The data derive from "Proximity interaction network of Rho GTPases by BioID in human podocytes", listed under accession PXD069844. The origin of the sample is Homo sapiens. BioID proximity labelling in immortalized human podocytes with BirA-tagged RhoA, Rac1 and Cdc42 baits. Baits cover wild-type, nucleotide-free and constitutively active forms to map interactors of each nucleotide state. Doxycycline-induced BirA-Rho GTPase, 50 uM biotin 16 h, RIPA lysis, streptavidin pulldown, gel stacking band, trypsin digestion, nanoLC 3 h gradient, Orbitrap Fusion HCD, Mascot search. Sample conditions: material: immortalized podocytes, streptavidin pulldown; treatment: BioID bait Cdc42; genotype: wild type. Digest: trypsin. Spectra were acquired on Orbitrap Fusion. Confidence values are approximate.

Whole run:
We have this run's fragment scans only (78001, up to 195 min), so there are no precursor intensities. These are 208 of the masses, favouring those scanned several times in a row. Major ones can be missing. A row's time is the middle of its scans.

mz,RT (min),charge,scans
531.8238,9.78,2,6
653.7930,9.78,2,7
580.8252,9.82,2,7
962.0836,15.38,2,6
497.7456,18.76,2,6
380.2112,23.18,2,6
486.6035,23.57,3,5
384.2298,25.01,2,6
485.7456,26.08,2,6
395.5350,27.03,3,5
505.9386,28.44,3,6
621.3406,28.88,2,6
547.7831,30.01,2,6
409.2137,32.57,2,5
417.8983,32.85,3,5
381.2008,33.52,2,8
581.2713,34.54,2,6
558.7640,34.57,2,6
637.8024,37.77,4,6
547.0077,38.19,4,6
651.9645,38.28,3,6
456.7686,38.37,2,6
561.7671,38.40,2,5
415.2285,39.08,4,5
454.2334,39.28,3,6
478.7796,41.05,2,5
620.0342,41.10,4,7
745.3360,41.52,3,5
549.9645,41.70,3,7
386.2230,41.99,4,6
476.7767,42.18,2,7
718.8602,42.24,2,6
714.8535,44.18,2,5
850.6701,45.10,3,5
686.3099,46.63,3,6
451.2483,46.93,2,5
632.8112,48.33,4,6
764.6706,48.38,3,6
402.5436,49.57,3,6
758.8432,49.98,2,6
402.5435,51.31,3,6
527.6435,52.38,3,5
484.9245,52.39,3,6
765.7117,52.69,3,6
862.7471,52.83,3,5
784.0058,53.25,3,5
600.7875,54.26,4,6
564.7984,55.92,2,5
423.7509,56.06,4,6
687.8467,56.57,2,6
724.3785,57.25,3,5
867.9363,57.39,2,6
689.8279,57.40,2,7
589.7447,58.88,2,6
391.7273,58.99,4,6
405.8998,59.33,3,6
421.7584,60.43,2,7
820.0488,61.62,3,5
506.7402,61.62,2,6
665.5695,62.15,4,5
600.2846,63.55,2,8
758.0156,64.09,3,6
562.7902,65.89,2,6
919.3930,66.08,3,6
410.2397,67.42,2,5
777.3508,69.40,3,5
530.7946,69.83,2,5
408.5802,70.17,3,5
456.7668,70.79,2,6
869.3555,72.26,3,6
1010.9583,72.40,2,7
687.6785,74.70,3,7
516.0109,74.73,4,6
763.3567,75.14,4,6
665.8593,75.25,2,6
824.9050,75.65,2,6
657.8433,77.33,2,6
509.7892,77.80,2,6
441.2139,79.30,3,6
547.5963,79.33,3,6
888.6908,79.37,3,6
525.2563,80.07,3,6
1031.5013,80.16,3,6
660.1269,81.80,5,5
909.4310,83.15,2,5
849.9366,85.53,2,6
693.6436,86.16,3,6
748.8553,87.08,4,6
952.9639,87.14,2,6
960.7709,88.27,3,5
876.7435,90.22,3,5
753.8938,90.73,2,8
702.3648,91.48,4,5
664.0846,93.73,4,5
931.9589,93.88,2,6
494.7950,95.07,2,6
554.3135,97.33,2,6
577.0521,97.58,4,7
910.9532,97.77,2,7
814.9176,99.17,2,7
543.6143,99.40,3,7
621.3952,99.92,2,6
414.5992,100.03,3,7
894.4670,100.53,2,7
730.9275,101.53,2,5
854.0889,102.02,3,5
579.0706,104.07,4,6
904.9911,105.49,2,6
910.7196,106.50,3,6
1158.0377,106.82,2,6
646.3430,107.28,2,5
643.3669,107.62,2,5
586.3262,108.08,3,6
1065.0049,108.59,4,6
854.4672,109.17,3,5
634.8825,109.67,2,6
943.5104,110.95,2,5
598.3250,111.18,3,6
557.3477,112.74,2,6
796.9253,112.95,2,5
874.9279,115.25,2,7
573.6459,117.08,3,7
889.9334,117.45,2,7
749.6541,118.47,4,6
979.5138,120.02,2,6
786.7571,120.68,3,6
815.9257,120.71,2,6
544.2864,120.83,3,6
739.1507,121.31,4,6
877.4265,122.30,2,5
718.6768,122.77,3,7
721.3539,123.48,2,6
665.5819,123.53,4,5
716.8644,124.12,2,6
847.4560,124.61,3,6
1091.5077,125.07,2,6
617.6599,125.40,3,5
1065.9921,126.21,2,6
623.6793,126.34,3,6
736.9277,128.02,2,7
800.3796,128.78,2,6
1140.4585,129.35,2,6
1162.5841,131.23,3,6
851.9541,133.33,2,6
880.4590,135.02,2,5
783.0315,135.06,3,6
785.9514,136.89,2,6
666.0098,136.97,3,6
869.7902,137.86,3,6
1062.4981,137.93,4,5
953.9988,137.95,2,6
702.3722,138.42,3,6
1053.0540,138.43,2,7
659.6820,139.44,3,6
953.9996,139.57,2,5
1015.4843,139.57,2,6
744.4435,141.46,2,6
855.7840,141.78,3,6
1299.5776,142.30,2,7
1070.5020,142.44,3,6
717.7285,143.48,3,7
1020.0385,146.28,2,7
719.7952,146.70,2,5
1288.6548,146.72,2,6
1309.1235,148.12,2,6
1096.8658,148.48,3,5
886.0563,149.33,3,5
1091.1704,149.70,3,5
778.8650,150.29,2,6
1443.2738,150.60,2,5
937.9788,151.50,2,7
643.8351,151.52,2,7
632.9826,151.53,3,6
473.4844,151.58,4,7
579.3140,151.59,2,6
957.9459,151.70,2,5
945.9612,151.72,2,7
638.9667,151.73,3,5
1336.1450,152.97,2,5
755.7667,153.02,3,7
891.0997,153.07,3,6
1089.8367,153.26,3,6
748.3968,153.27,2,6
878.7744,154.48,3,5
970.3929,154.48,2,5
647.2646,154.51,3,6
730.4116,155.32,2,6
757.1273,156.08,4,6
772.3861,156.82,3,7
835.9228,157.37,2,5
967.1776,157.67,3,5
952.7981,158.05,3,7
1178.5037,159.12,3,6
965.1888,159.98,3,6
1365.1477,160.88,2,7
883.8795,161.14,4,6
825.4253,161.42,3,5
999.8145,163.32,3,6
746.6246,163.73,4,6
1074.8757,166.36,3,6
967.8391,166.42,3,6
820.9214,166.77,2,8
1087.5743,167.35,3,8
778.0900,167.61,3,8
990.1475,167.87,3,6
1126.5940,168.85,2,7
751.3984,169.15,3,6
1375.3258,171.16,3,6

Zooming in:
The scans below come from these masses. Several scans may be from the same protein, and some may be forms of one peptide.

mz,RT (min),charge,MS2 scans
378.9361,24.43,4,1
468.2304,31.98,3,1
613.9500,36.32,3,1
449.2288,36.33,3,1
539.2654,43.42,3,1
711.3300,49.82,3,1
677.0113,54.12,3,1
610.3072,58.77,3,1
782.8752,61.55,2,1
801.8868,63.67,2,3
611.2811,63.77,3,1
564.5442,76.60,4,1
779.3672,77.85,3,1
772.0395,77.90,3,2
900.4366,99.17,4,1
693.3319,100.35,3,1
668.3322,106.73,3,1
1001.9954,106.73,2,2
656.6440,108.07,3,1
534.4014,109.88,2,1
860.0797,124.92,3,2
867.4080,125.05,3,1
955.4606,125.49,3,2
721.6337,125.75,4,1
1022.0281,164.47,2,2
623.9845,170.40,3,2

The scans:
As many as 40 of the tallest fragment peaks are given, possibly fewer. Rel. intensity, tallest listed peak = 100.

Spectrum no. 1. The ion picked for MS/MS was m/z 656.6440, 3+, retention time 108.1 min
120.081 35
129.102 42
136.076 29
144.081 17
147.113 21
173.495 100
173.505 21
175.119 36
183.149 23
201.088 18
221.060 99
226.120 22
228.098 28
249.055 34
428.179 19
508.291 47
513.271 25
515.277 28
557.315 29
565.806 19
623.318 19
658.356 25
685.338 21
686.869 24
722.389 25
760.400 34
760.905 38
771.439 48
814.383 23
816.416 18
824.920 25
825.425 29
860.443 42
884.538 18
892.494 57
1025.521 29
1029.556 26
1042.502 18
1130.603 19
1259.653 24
Fragment annotation:
mz,ion
175.12,y1 +R
508.29,y4 +GIY
623.32,y5 +D
722.39,y6 +V
892.49,y8 +GI
1029.56,y9 +H
515.28,y9++
1130.60,y10 +T
565.81,y10++
1259.65,y11 +E
686.87,y12++ +I
760.40,y13++ +F
824.92,y14++ +E
860.44,y15++ +A
249.06,b2 +SC[Carboxymethyl]
816.42,y14-NH3++
221.06,a2
201.09,internal AE
120.08,imm F
136.08,imm Y
760.91,y13++ isotope
825.43,y14++ isotope
Suggested sequence: SC[Carboxymethyl]AEFIETHGIVDGIYR [near certain, 99%]

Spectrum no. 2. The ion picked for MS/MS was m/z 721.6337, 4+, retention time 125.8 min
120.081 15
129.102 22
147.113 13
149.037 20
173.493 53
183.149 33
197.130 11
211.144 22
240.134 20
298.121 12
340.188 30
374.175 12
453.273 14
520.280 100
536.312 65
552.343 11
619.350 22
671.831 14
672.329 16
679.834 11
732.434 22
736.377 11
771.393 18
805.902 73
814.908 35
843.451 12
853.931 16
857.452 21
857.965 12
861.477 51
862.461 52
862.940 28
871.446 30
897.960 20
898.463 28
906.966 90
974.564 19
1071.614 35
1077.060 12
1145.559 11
Fragment annotation:
mz,ion
147.11,y1 +K
520.28,y4 +PFE
619.35,y5 +V
732.43,y6 +I
861.48,y7 +E
974.56,y8 +L
1071.61,y9 +P
536.31,y9++
1145.56,b10
771.39,b14++
814.91,b15++ +S
871.45,b16++ +L
906.97,b17++ +A
129.10,y1-H2O
240.13,b2-H2O
805.90,b15-H2O++
862.94,b16-NH3++
897.96,b17-H2O++
183.15,internal PL-CO
197.13,internal VP
211.14,internal PL
340.19,internal PLE
374.18,internal PFE
453.27,internal PLEI
552.34,internal PLEIV
120.08,imm F
898.46,b17-H2O++ isotope
Suggested sequence: EKPEPEQGLHPDLASLAPLEIVPFEK [very likely, 90%]

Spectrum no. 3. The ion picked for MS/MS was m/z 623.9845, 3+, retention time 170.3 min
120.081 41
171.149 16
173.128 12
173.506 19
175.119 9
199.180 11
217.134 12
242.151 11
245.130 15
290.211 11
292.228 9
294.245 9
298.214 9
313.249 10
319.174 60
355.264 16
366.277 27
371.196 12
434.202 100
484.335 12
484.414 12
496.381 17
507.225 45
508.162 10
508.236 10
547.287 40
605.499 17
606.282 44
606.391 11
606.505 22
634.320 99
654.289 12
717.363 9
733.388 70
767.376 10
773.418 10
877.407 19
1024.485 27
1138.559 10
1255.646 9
Fragment annotation:
mz,ion
175.12,y1 +R
319.17,y3 +GS
434.20,y4 +N[Deamidated]
547.29,y5 +I
634.32,y6 +S
733.39,y7 +V
1255.65,y11
242.15,b3 +AGL
371.20,b4 +E
877.41,b8
1024.49,b9 +F
217.13,internal PF-CO
245.13,internal PF
507.23,internal PFFD
767.38,internal PFFDFI
120.08,imm F
Suggested sequence: AGLEPFFDFIVSIN[Deamidated]GSR [near certain, 99%]

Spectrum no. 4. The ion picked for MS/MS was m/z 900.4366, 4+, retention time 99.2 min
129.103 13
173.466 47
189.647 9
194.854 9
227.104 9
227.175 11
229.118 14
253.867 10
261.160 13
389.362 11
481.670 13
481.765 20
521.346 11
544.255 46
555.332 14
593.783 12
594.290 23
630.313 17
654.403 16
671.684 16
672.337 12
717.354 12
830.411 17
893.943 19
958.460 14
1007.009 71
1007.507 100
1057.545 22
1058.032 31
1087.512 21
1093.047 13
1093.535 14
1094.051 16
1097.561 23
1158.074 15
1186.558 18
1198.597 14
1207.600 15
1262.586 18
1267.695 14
Fragment annotation:
mz,ion
261.16,y2 +NK
1267.70,y11
893.94,y16++
1007.01,y18++ +PE
671.68,y18+++
1057.55,y19++ +T
1093.05,y20++ +A
630.31,b6
830.41,b8 +EA
958.46,b9 +Q
1087.51,b10 +E
544.26,b10++
1186.56,b11 +V
593.78,b11++
129.10,y1-H2O
1198.60,y22-NH3++
1007.51,y18++ isotope
Suggested sequence: KAEEATEAQEVVEATPEGAC[Carboxymethyl]TEPREPPGLIFNK [very likely, 90%]

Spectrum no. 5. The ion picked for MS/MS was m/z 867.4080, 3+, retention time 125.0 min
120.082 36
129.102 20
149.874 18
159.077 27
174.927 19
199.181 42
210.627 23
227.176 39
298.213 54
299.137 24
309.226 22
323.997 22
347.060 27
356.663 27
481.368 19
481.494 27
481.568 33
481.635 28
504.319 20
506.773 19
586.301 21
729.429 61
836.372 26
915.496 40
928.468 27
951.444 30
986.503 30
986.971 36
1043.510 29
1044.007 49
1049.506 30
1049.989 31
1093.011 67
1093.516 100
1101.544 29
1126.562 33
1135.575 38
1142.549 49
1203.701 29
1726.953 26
Fragment annotation:
mz,ion
729.43,y7
915.50,y9 +GE
1093.01,y21++
1142.55,y22++ +V
159.08,b2 +TG
299.14,b4-H2O
298.21,internal ALL
120.08,imm F
1093.52,y21++ isotope
Suggested sequence: TGGTVSDQALLFGDDDAGEGPSSLIR and a sodium ion in place of a proton (+21.982 Da), position not fixed by the fragments [toss-up, 40%]; else anything else [toss-up, 60%]

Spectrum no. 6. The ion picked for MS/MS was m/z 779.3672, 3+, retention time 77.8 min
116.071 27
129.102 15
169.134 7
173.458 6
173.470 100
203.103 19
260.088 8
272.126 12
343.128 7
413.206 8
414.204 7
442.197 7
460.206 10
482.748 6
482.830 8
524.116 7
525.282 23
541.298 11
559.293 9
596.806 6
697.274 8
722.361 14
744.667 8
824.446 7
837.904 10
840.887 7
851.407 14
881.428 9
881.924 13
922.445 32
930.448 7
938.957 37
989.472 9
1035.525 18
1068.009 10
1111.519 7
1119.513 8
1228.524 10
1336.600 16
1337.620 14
Fragment annotation:
mz,ion
116.07,y1 +P
203.10,y2 +S
697.27,y7
1336.60,y14
840.89,y17++ +SEK
938.96,y19++ +PV
989.47,y20++ +T
272.13,b3 +VGD
460.21,b5 +ST
881.43,y18-H2O++
442.20,b5-H2O
129.10,a2
260.09,internal GDS
413.21,internal PVSE
541.30,internal PVSEK
881.92,y18-H2O++ isotope
Suggested sequence: VGDSTPVSEKPVSAAVDANASESP plus a sodium ion in place of a proton (+21.982 Da), site not determined [toss-up, 40%]; else anything else [toss-up, 60%]

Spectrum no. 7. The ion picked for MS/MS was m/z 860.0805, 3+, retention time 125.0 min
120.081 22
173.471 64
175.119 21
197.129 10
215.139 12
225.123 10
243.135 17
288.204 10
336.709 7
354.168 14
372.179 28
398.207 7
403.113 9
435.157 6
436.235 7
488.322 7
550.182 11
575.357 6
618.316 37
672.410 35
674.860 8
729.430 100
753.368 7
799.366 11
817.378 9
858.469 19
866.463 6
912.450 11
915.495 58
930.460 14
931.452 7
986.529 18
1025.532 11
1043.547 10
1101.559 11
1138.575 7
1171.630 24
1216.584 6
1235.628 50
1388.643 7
Fragment annotation:
mz,ion
175.12,y1 +R
288.20,y2 +I
488.32,y4 +SL
575.36,y5 +S
672.41,y6 +P
336.71,y6++
729.43,y7 +G
858.47,y8 +E
915.50,y9 +G
986.53,y10 +A
1101.56,y11 +D
1216.58,y12 +D
1388.64,y14 +GD
817.38,b9
930.46,b10 +L
1043.55,b11 +L
398.21,b5-H2O
799.37,b9-H2O
912.45,b10-H2O
1025.53,b11-H2O
403.11,internal GDDD
435.16,internal FGDD
120.08,imm F
Suggested sequence: TGGTVSDQALLFGDDDAGEGPSSLIR [near certain, 99%]
Likely also present: EIELPSGQLM[Oxidation]GLFNR, 2+, precursor 860.44. Ions: b2 243.14, b3 372.18, y3 436.24, y7 866.46, y10 1138.58, y11 1235.63

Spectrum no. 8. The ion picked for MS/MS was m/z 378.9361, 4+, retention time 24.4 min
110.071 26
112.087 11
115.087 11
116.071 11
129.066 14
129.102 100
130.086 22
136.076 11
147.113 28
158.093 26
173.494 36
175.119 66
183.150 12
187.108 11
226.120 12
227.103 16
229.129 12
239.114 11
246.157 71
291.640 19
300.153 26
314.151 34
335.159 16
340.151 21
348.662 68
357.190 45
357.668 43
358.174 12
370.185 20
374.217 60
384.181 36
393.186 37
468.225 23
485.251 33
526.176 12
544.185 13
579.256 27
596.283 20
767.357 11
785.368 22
Fragment annotation:
mz,ion
175.12,y1 +R
246.16,y2 +A
374.22,y3 +Q
314.15,b5++
357.67,b6++ +S
785.37,b7 +A
393.19,b7++
158.09,y1-NH3
229.13,y2-NH3
357.19,y3-NH3
485.25,y4-NH3
348.66,b6-H2O++
767.36,b7-H2O
384.18,b7-H2O++
227.10,internal PE
110.07,imm H
112.09,imm R-NH3
Suggested sequence: KIC[Carboxymethyl]SHSAPEQQAR [near certain, 99%]

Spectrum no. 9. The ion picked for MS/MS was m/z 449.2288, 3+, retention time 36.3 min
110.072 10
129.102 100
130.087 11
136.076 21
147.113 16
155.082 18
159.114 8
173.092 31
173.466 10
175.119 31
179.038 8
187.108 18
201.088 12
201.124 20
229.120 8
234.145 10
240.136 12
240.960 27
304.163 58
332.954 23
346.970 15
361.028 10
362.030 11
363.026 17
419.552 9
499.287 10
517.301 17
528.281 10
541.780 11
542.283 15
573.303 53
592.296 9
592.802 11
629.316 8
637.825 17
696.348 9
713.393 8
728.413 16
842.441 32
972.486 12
Fragment annotation:
mz,ion
175.12,y1 +R
304.16,y2 +E
573.30,y9++
637.83,y10++ +E
201.09,b2 +AE
972.49,y7-NH3
629.32,y10-NH3++
173.09,a2
Suggested sequence: AEGVK[Carboxymethyl]IRDDER [long shot, 35%]; else anything else [likely, 65%]

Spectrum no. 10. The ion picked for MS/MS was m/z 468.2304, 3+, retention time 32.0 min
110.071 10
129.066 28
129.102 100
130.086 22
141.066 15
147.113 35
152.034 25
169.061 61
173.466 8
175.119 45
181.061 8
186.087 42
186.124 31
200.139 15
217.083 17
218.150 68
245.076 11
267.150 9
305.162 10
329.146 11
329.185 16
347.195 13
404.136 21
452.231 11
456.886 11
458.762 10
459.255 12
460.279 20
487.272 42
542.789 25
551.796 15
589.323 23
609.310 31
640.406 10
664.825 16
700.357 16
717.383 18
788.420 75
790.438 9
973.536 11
Fragment annotation:
mz,ion
147.11,y1 +K
218.15,y2 +A
347.20,y3 +E
460.28,y4 +L
589.32,y5 +E
717.38,y6 +Q
788.42,y7 +A
458.76,y8++ +K
973.54,y9 +G
487.27,y9++
551.80,y10++ +E
609.31,y11++ +D
186.09,b2 +GQ
129.10,y1-H2O
130.09,y1-NH3
200.14,y2-H2O
329.19,y3-H2O
700.36,y6-NH3
542.79,y10-H2O++
664.83,y12-NH3++
169.06,b2-NH3
186.12,internal GK
217.08,internal DE-CO
245.08,internal DE
329.15,internal AQE
Suggested sequence: GQDEGKAQELEAK [near certain, 99%]

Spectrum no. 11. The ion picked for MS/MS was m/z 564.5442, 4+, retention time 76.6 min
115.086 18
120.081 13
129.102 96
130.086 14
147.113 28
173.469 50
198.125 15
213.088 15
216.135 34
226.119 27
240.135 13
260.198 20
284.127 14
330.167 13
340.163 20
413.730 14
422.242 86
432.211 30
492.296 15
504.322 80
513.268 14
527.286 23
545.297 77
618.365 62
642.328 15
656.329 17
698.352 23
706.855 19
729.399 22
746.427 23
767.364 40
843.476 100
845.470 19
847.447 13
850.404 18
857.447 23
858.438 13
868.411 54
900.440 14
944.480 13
Fragment annotation:
mz,ion
147.11,y1 +K
260.20,y2 +L
504.32,y4 +PF
618.37,y5 +N
746.43,y6 +Q
843.48,y7 +P
422.24,y7++
216.14,b2 +SK
432.21,b4 +TD
545.30,b5 +L
900.44,b8 +PEE
656.33,b12++
706.86,b13++ +T
129.10,y1-H2O
130.09,y1-NH3
729.40,y6-NH3
413.73,y7-NH3++
198.13,b2-H2O
527.29,b5-H2O
213.09,internal PD
226.12,internal PQ
284.13,internal PDA
330.17,internal TDL
340.16,internal PQN
120.08,imm F
Suggested sequence: SKTDLPEEKPDATPQNPFLK [near certain, 99%]

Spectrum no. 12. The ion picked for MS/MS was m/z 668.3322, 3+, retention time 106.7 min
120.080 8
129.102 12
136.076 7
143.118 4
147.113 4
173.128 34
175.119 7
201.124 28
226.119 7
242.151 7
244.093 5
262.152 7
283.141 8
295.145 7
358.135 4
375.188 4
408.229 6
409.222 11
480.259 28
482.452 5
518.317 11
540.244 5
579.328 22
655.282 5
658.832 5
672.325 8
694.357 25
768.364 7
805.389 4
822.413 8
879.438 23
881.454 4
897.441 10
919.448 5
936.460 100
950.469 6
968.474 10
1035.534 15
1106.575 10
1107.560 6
Fragment annotation:
mz,ion
175.12,y1 +R
262.15,y2 +S
409.22,y3 +F
480.26,y4 +A
579.33,y5 +V
694.36,y6 +D
822.41,y7 +Q
879.44,y8 +G
936.46,y9 +G
1035.53,y10 +V
1106.58,y11 +A
201.12,b2 +SL
672.33,b7
897.44,b9 +PQ
968.47,b10 +A
805.39,y7-NH3
950.47,b10-H2O
173.13,a2
226.12,internal PQ
244.09,internal QD
283.14,internal GPQ
358.14,internal GGQD
120.08,imm F
Suggested sequence: SLLDGEGPQAVGGQDVAFSR [near certain, 99%]

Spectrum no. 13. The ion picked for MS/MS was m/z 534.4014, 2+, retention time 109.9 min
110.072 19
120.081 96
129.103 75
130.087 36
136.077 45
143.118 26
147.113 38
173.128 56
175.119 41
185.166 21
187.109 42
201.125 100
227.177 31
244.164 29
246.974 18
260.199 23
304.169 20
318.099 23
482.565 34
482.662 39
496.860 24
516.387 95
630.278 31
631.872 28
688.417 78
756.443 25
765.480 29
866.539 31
Fragment annotation: -
Suggested sequence: unassigned

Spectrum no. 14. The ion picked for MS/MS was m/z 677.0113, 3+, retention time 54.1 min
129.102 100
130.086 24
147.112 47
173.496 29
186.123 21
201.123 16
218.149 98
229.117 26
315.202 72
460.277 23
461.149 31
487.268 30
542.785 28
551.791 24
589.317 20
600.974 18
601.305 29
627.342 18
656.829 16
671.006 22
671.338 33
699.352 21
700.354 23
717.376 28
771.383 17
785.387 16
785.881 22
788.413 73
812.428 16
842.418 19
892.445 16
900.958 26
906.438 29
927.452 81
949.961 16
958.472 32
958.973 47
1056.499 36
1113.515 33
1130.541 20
Against scan 10, this peptide measures about 626.34 Da heavier. Shared peaks include scan 10's y1, y2, y4, y5, y6, y7, y9++ and y10++. Shifted by that mass: that scan's b2 to 812.43 (b7 here).
Fragment annotation:
mz,ion
147.11,y1 +K
218.15,y2 +A
460.28,y4 +LE
589.32,y5 +E
717.38,y6 +Q
788.41,y7 +A
487.27,y9++ +GK
551.79,y10++ +E
900.96,y16++
600.97,y16+++
958.47,y17++ +D
229.12,b2 +LD
627.34,b5 +ELR
812.43,b7 +GQ
927.45,b8 +D
1056.50,b9 +E
1113.52,b10 +G
656.83,b12++ +KA
785.39,b14++ +QE
906.44,b16++ +LE
129.10,y1-H2O
130.09,y1-NH3
700.35,y6-NH3
771.38,y7-NH3
542.79,y10-H2O++
892.45,y16-NH3++
949.96,y17-NH3++
201.12,a2
671.01,precursor-H2O+++
671.34,precursor-NH3+++
186.12,internal GK
601.31,y16+++ isotope
958.97,y17++ isotope
Suggested sequence: LDELRGQDEGKAQELEAK [near certain, 99%]

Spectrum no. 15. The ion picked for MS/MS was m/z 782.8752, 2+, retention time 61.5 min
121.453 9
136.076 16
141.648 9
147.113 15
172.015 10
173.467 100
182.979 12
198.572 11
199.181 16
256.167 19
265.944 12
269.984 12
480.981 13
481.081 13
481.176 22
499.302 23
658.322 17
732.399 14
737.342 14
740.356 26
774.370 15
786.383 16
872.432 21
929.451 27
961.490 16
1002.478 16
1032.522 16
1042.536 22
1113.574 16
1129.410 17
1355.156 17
Fragment annotation:
mz,ion
147.11,y1 +K
872.43,y7
1042.54,y9 +LG
1113.57,y10 +A
929.45,b9
774.37,precursor-NH3++
136.08,imm Y
Suggested sequence: YSNSALGHVNC[Carboxymethyl]TIK [very likely, 90%]

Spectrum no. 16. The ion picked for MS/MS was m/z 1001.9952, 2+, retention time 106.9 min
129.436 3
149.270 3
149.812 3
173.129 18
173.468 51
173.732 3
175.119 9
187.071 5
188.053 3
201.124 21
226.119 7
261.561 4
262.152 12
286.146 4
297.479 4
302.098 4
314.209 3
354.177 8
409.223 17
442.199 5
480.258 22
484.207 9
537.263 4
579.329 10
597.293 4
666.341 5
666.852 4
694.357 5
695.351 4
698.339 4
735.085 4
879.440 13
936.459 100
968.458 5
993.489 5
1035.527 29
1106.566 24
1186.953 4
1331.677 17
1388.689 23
Same neutral mass as scan 12, in a different charge state and at about the same time. Recurring here: that scan's y3, y4, y5, y6, y8, y9, y10 and y11.
Fragment annotation:
mz,ion
175.12,y1 +R
262.15,y2 +S
409.22,y3 +F
480.26,y4 +A
579.33,y5 +V
694.36,y6 +D
879.44,y8 +GQ
936.46,y9 +G
1035.53,y10 +V
1106.57,y11 +A
1331.68,y13 +PQ
666.34,y13++
1388.69,y14 +G
201.12,b2 +SL
314.21,b3 +L
597.29,b6-H2O
173.13,a2
993.49,precursor-NH3++
187.07,internal GE
226.12,internal PQ
302.10,internal DGE
354.18,internal GPQA
Suggested sequence: SLLDGEGPQAVGGQDVAFSR [near certain, 99%]

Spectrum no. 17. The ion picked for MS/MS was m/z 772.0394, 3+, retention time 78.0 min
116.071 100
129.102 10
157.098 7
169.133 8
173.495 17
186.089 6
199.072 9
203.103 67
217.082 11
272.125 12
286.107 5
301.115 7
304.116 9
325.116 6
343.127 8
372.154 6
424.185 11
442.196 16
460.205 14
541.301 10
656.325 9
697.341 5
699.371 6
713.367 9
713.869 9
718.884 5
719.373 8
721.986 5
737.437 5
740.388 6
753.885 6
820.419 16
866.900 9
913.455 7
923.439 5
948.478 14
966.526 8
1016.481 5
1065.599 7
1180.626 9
Fragment annotation:
mz,ion
116.07,y1 +P
203.10,y2 +S
157.10,b2 +VG
272.13,b3 +D
460.21,b5 +ST
656.33,b7 +PV
713.37,b15++
820.42,b17++ +VD
948.48,b20++ +ANA
442.20,b5-H2O
129.10,a2
186.09,internal AN
199.07,internal SE-H2O
217.08,internal SE
301.12,internal DAN
304.12,internal DST
372.15,internal DANA
541.30,internal PVSEK
713.87,b15++ isotope
Suggested sequence: VGDSTPVSEKPVSAAVDANASESP [very likely, 90%]

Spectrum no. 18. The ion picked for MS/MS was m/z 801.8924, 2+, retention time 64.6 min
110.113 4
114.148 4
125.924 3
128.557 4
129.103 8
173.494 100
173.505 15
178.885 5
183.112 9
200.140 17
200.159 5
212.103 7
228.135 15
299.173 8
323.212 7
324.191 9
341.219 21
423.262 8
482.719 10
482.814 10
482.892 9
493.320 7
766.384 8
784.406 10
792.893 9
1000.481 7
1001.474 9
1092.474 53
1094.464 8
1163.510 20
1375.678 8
Fragment annotation:
mz,ion
1092.47,y11
1163.51,y12 +A
1375.68,y14 +LV
228.14,b2 +QV
341.22,b3 +L
129.10,y1-H2O
323.21,b3-H2O
324.19,b3-NH3
423.26,b4-NH3
493.32,b5-H2O
200.14,a2
792.89,precursor-H2O++
Suggested sequence: QVLVAPGNAGTAC[Carboxymethyl]SEK [very likely, 90%]

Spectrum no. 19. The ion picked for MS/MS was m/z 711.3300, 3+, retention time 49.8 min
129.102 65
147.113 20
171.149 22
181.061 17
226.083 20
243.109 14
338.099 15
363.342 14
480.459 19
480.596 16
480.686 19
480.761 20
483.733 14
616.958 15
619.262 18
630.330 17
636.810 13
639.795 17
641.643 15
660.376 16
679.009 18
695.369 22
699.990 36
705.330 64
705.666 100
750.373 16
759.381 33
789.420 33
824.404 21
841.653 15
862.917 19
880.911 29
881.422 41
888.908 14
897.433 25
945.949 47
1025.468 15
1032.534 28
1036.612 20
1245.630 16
Fragment annotation:
mz,ion
147.11,y1 +K
660.38,y6
789.42,y7 +E
1032.53,y9 +DK
630.33,y11++ +NL
759.38,y13++ +EE
880.91,y15++ +NE
243.11,b2 +QN
129.10,y1-H2O
750.37,y13-H2O++
226.08,b2-NH3
705.33,precursor-H2O+++
705.67,precursor-NH3+++
Suggested sequence: QNENEEENLDKEQTGNLK [very likely, 90%]

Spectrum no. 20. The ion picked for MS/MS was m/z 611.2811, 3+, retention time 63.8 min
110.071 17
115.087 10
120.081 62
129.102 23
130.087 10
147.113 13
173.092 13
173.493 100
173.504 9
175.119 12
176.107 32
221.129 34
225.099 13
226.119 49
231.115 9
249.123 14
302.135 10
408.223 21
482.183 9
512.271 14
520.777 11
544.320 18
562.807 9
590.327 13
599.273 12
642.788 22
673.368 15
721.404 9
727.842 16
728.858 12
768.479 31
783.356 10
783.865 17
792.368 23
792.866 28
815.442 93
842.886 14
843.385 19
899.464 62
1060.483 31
Fragment annotation:
mz,ion
175.12,y1 +R
544.32,y5
673.37,y6 +E
899.46,y8 +PE
1060.48,y9 +C[Carboxymethyl]
599.27,y10++ +H
642.79,y11++ +S
727.84,y13++ +AV
792.37,y14++ +E
842.89,y15++ +T
249.12,b2 +FT
783.36,y14-H2O++
783.87,y14-NH3++
231.12,b2-H2O
221.13,a2
302.14,internal TEA
110.07,imm H
120.08,imm F
792.87,y14++ isotope
843.39,y15++ isotope
Suggested sequence: FTEAVSHC[Carboxymethyl]PEEGQLAR [near certain, 99%]

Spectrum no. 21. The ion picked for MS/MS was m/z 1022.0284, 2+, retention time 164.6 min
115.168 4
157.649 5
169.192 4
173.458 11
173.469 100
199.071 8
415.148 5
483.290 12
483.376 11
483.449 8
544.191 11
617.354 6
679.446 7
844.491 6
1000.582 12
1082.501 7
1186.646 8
Fragment annotation:
mz,ion
617.35,y5
1000.58,y9
415.15,b4
544.19,b5 +E
1082.50,b11-H2O
Suggested sequence: [Gln->pyro-Glu]-QESSEISLSVGQVVDIIEK [very likely, 90%]

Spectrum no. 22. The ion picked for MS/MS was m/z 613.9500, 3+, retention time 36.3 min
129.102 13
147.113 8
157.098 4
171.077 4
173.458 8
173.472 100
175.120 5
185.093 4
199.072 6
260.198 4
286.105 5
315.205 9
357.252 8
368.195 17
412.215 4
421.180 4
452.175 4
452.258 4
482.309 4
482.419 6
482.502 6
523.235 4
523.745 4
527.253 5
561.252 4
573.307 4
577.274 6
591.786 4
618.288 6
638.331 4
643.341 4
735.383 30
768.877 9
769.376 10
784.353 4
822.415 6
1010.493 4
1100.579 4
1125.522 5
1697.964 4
Fragment annotation:
mz,ion
147.11,y1 +K
315.21,y3 +PA
452.26,y4 +H
638.33,y6 +GE
735.38,y7 +P
368.20,y7++
822.42,y8 +S
1010.49,y10 +ST
1125.52,y11 +D
768.88,y15++
129.10,y1-H2O
618.29,y12-H2O++
199.07,b2-H2O
286.11,b3-H2O
769.38,y15++ isotope
Suggested sequence: ESSPSVQDSTSPGEHPAK [near certain, 99%]

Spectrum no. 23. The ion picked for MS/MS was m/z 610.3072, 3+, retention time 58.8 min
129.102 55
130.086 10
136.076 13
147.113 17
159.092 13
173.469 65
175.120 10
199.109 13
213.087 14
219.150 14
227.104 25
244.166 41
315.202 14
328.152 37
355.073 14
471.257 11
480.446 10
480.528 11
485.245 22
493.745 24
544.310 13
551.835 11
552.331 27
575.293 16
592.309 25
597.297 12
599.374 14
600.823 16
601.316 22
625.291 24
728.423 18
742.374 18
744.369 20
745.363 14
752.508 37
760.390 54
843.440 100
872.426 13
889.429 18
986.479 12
Fragment annotation:
mz,ion
147.11,y1 +K
244.17,y2 +P
315.20,y3 +A
544.31,y5 +QT
760.39,y7 +SE
889.43,y8 +E
986.48,y9 +P
493.75,y9++
599.37,b5
728.42,b6 +E
843.44,b7 +D
129.10,y1-H2O
130.09,y1-NH3
742.37,y7-H2O
219.15,a2
Suggested sequence: VFRPVEDPESEQTAPK [near certain, 99%]

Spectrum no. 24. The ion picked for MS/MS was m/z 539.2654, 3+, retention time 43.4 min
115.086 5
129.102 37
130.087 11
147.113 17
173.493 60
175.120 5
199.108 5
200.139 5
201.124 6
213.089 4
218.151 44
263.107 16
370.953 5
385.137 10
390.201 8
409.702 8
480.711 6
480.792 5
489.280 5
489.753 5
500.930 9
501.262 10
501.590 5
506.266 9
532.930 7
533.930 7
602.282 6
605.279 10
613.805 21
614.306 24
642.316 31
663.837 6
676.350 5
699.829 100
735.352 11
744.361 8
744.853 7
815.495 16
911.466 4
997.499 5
Fragment annotation:
mz,ion
147.11,y1 +K
218.15,y2 +A
390.20,y4 +GD
602.28,y6 +PD
506.27,y10++
500.93,y14+++
605.28,b5
409.70,b7++ +GR
613.81,b11++
642.32,b12++ +G
699.83,b13++ +D
735.35,b14++ +A
129.10,y1-H2O
130.09,y1-NH3
200.14,y2-H2O
201.12,y2-NH3
997.50,b9-NH3
213.09,internal PD
385.14,internal PDGD
501.26,y14+++ isotope
614.31,b11++ isotope
Suggested sequence: DGRFEGRPVPDGDAK [near certain, 99%]

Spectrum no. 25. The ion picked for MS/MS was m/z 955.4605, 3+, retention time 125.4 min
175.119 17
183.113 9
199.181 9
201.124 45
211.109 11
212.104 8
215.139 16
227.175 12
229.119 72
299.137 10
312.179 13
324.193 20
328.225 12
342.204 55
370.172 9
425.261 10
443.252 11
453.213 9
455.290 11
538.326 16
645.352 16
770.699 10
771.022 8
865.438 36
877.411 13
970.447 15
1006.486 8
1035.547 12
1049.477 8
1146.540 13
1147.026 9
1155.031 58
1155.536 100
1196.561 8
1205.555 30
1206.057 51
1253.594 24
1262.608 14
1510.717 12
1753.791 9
Fragment annotation:
mz,ion
175.12,y1 +R
312.18,y2 +H
425.26,y3 +L
645.35,y5 +GY
865.44,y7 +GY
1035.55,y9 +GI
1196.56,y10 +C[Carboxymethyl]
1253.59,y11 +G
1510.72,y14 +GSL
1753.79,y17 +GGE
877.41,y17++
970.45,y18++ +W
1049.48,y20++ +SA
1155.03,y22++ +PN
1205.56,y23++ +T
229.12,b2 +EV
342.20,b3 +I
455.29,b4 +I
211.11,b2-H2O
324.19,b3-H2O
538.33,b5-H2O
201.12,a2
199.18,internal II-CO
212.10,internal PN
215.14,internal IT
227.18,internal II
299.14,internal PNS
328.23,internal IIT
370.17,internal PNSA
1155.54,y22++ isotope
1206.06,y23++ isotope
Suggested sequence: EVIITPNSAWGGEGSLGC[Carboxymethyl]GIGYGYLHR [near certain, 99%]

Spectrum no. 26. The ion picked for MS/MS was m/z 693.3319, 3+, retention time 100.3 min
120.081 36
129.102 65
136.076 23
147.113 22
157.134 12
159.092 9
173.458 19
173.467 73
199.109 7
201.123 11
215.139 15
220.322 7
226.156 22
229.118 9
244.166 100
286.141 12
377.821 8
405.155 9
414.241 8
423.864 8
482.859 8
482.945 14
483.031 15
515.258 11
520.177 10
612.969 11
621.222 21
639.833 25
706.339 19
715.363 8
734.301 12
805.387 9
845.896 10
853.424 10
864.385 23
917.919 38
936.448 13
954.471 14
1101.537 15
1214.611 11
Fragment annotation:
mz,ion
147.11,y1 +K
244.17,y2 +P
864.39,y7
414.24,b4
706.34,b6 +EY
853.42,b7 +F
954.47,b8 +T
1101.54,b9 +F
1214.61,b10 +I
917.92,b15++
129.10,y1-H2O
226.16,y2-H2O
199.11,b4-NH3++
936.45,b8-H2O
215.14,internal IT
286.14,internal IGD
520.18,internal DC[Carboxymethyl]KD
120.08,imm F
136.08,imm Y
Suggested sequence: KIGDEYFTFITDC[Carboxymethyl]KDPK [near certain, 99%]

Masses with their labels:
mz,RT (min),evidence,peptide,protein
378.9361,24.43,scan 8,KIC[Carboxymethyl]SHSAPEQQAR,SURF6
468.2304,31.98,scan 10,GQDEGKAQELEAK,SURF6
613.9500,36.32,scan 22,ESSPSVQDSTSPGEHPAK,ARHGAP31
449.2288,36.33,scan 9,AEGVK[Carboxymethyl]IRDDER (only a guess),"SURF6, if the peptide is right"
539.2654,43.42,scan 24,DGRFEGRPVPDGDAK,SH3PXD2B
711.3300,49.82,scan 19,QNENEEENLDKEQTGNLK,DDX24
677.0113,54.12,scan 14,LDELRGQDEGKAQELEAK,SURF6
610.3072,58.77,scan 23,VFRPVEDPESEQTAPK,ARHGAP31
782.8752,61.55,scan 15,YSNSALGHVNC[Carboxymethyl]TIK,RTN4
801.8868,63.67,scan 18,QVLVAPGNAGTAC[Carboxymethyl]SEK,GART
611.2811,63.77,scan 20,FTEAVSHC[Carboxymethyl]PEEGQLAR,ARHGAP31
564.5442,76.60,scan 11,SKTDLPEEKPDATPQNPFLK,SH3PXD2B
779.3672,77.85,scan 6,"VGDSTPVSEKPVSAAVDANASESP, carrying a sodium ion in place of a proton (+21.982 Da) at an undetermined site (only a guess)","GORASP2, if the peptide is right"
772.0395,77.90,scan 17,VGDSTPVSEKPVSAAVDANASESP,GORASP2
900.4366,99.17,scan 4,KAEEATEAQEVVEATPEGAC[Carboxymethyl]TEPREPPGLIFNK,SURF6
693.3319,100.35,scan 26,KIGDEYFTFITDC[Carboxymethyl]KDPK,CCT3
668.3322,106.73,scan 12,SLLDGEGPQAVGGQDVAFSR,SH3PXD2B
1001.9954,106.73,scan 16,SLLDGEGPQAVGGQDVAFSR,SH3PXD2B
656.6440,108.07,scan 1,SC[Carboxymethyl]AEFIETHGIVDGIYR,ARHGAP31
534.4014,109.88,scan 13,no label,-
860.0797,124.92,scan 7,TGGTVSDQALLFGDDDAGEGPSSLIR,DDX24
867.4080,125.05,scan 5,"TGGTVSDQALLFGDDDAGEGPSSLIR plus a sodium ion in place of a proton (+21.982 Da), site not determined (only a guess)","DDX24, if the peptide is right"
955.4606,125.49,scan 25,EVIITPNSAWGGEGSLGC[Carboxymethyl]GIGYGYLHR,GORASP2
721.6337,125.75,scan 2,EKPEPEQGLHPDLASLAPLEIVPFEK,ARHGAP31
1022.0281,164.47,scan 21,[Gln->pyro-Glu]-QESSEISLSVGQVVDIIEK,SH3PXD2B
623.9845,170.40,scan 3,AGLEPFFDFIVSIN[Deamidated]GSR,GORASP2

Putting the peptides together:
- Scans 1, 2, 20, 22 and 23: 5 peptides of Rho GTPase-activating protein 31 (ARHGAP31, Q2M1Z3). These scans cover residues 40-56, 115-130, 434-449, 737-762 and 1070-1087 of its 1444 residues.
- Scans 3, 17 and 25: 3 peptides of Golgi reassembly-stacking protein 2 (GORASP2, Q9H8Y8). These scans cover residues 31-47, 175-201 and 429-452 of its 452 residues. Scan 6 may belong here too.
- Scans 4, 8, 10 and 14: 4 peptides of Surfeit locus protein 6 (SURF6, O75683). These scans cover residues 17-29, 170-202 and 250-267 of its 361 residues. Scan 9 may belong here too.
- Scans 7 and 19: 2 peptides of ATP-dependent RNA helicase DDX24 (DDX24, Q9GZR7). These scans cover residues 321-346 and 353-370 of its 859 residues. Scan 5 may belong here too.
- Scans 11, 12, 16, 21 and 24: 4 peptides of SH3 and PX domain-containing protein 2B (SH3PXD2B, A1X283). These scans cover residues 166-184, 322-336, 618-637 and 679-698 of its 911 residues.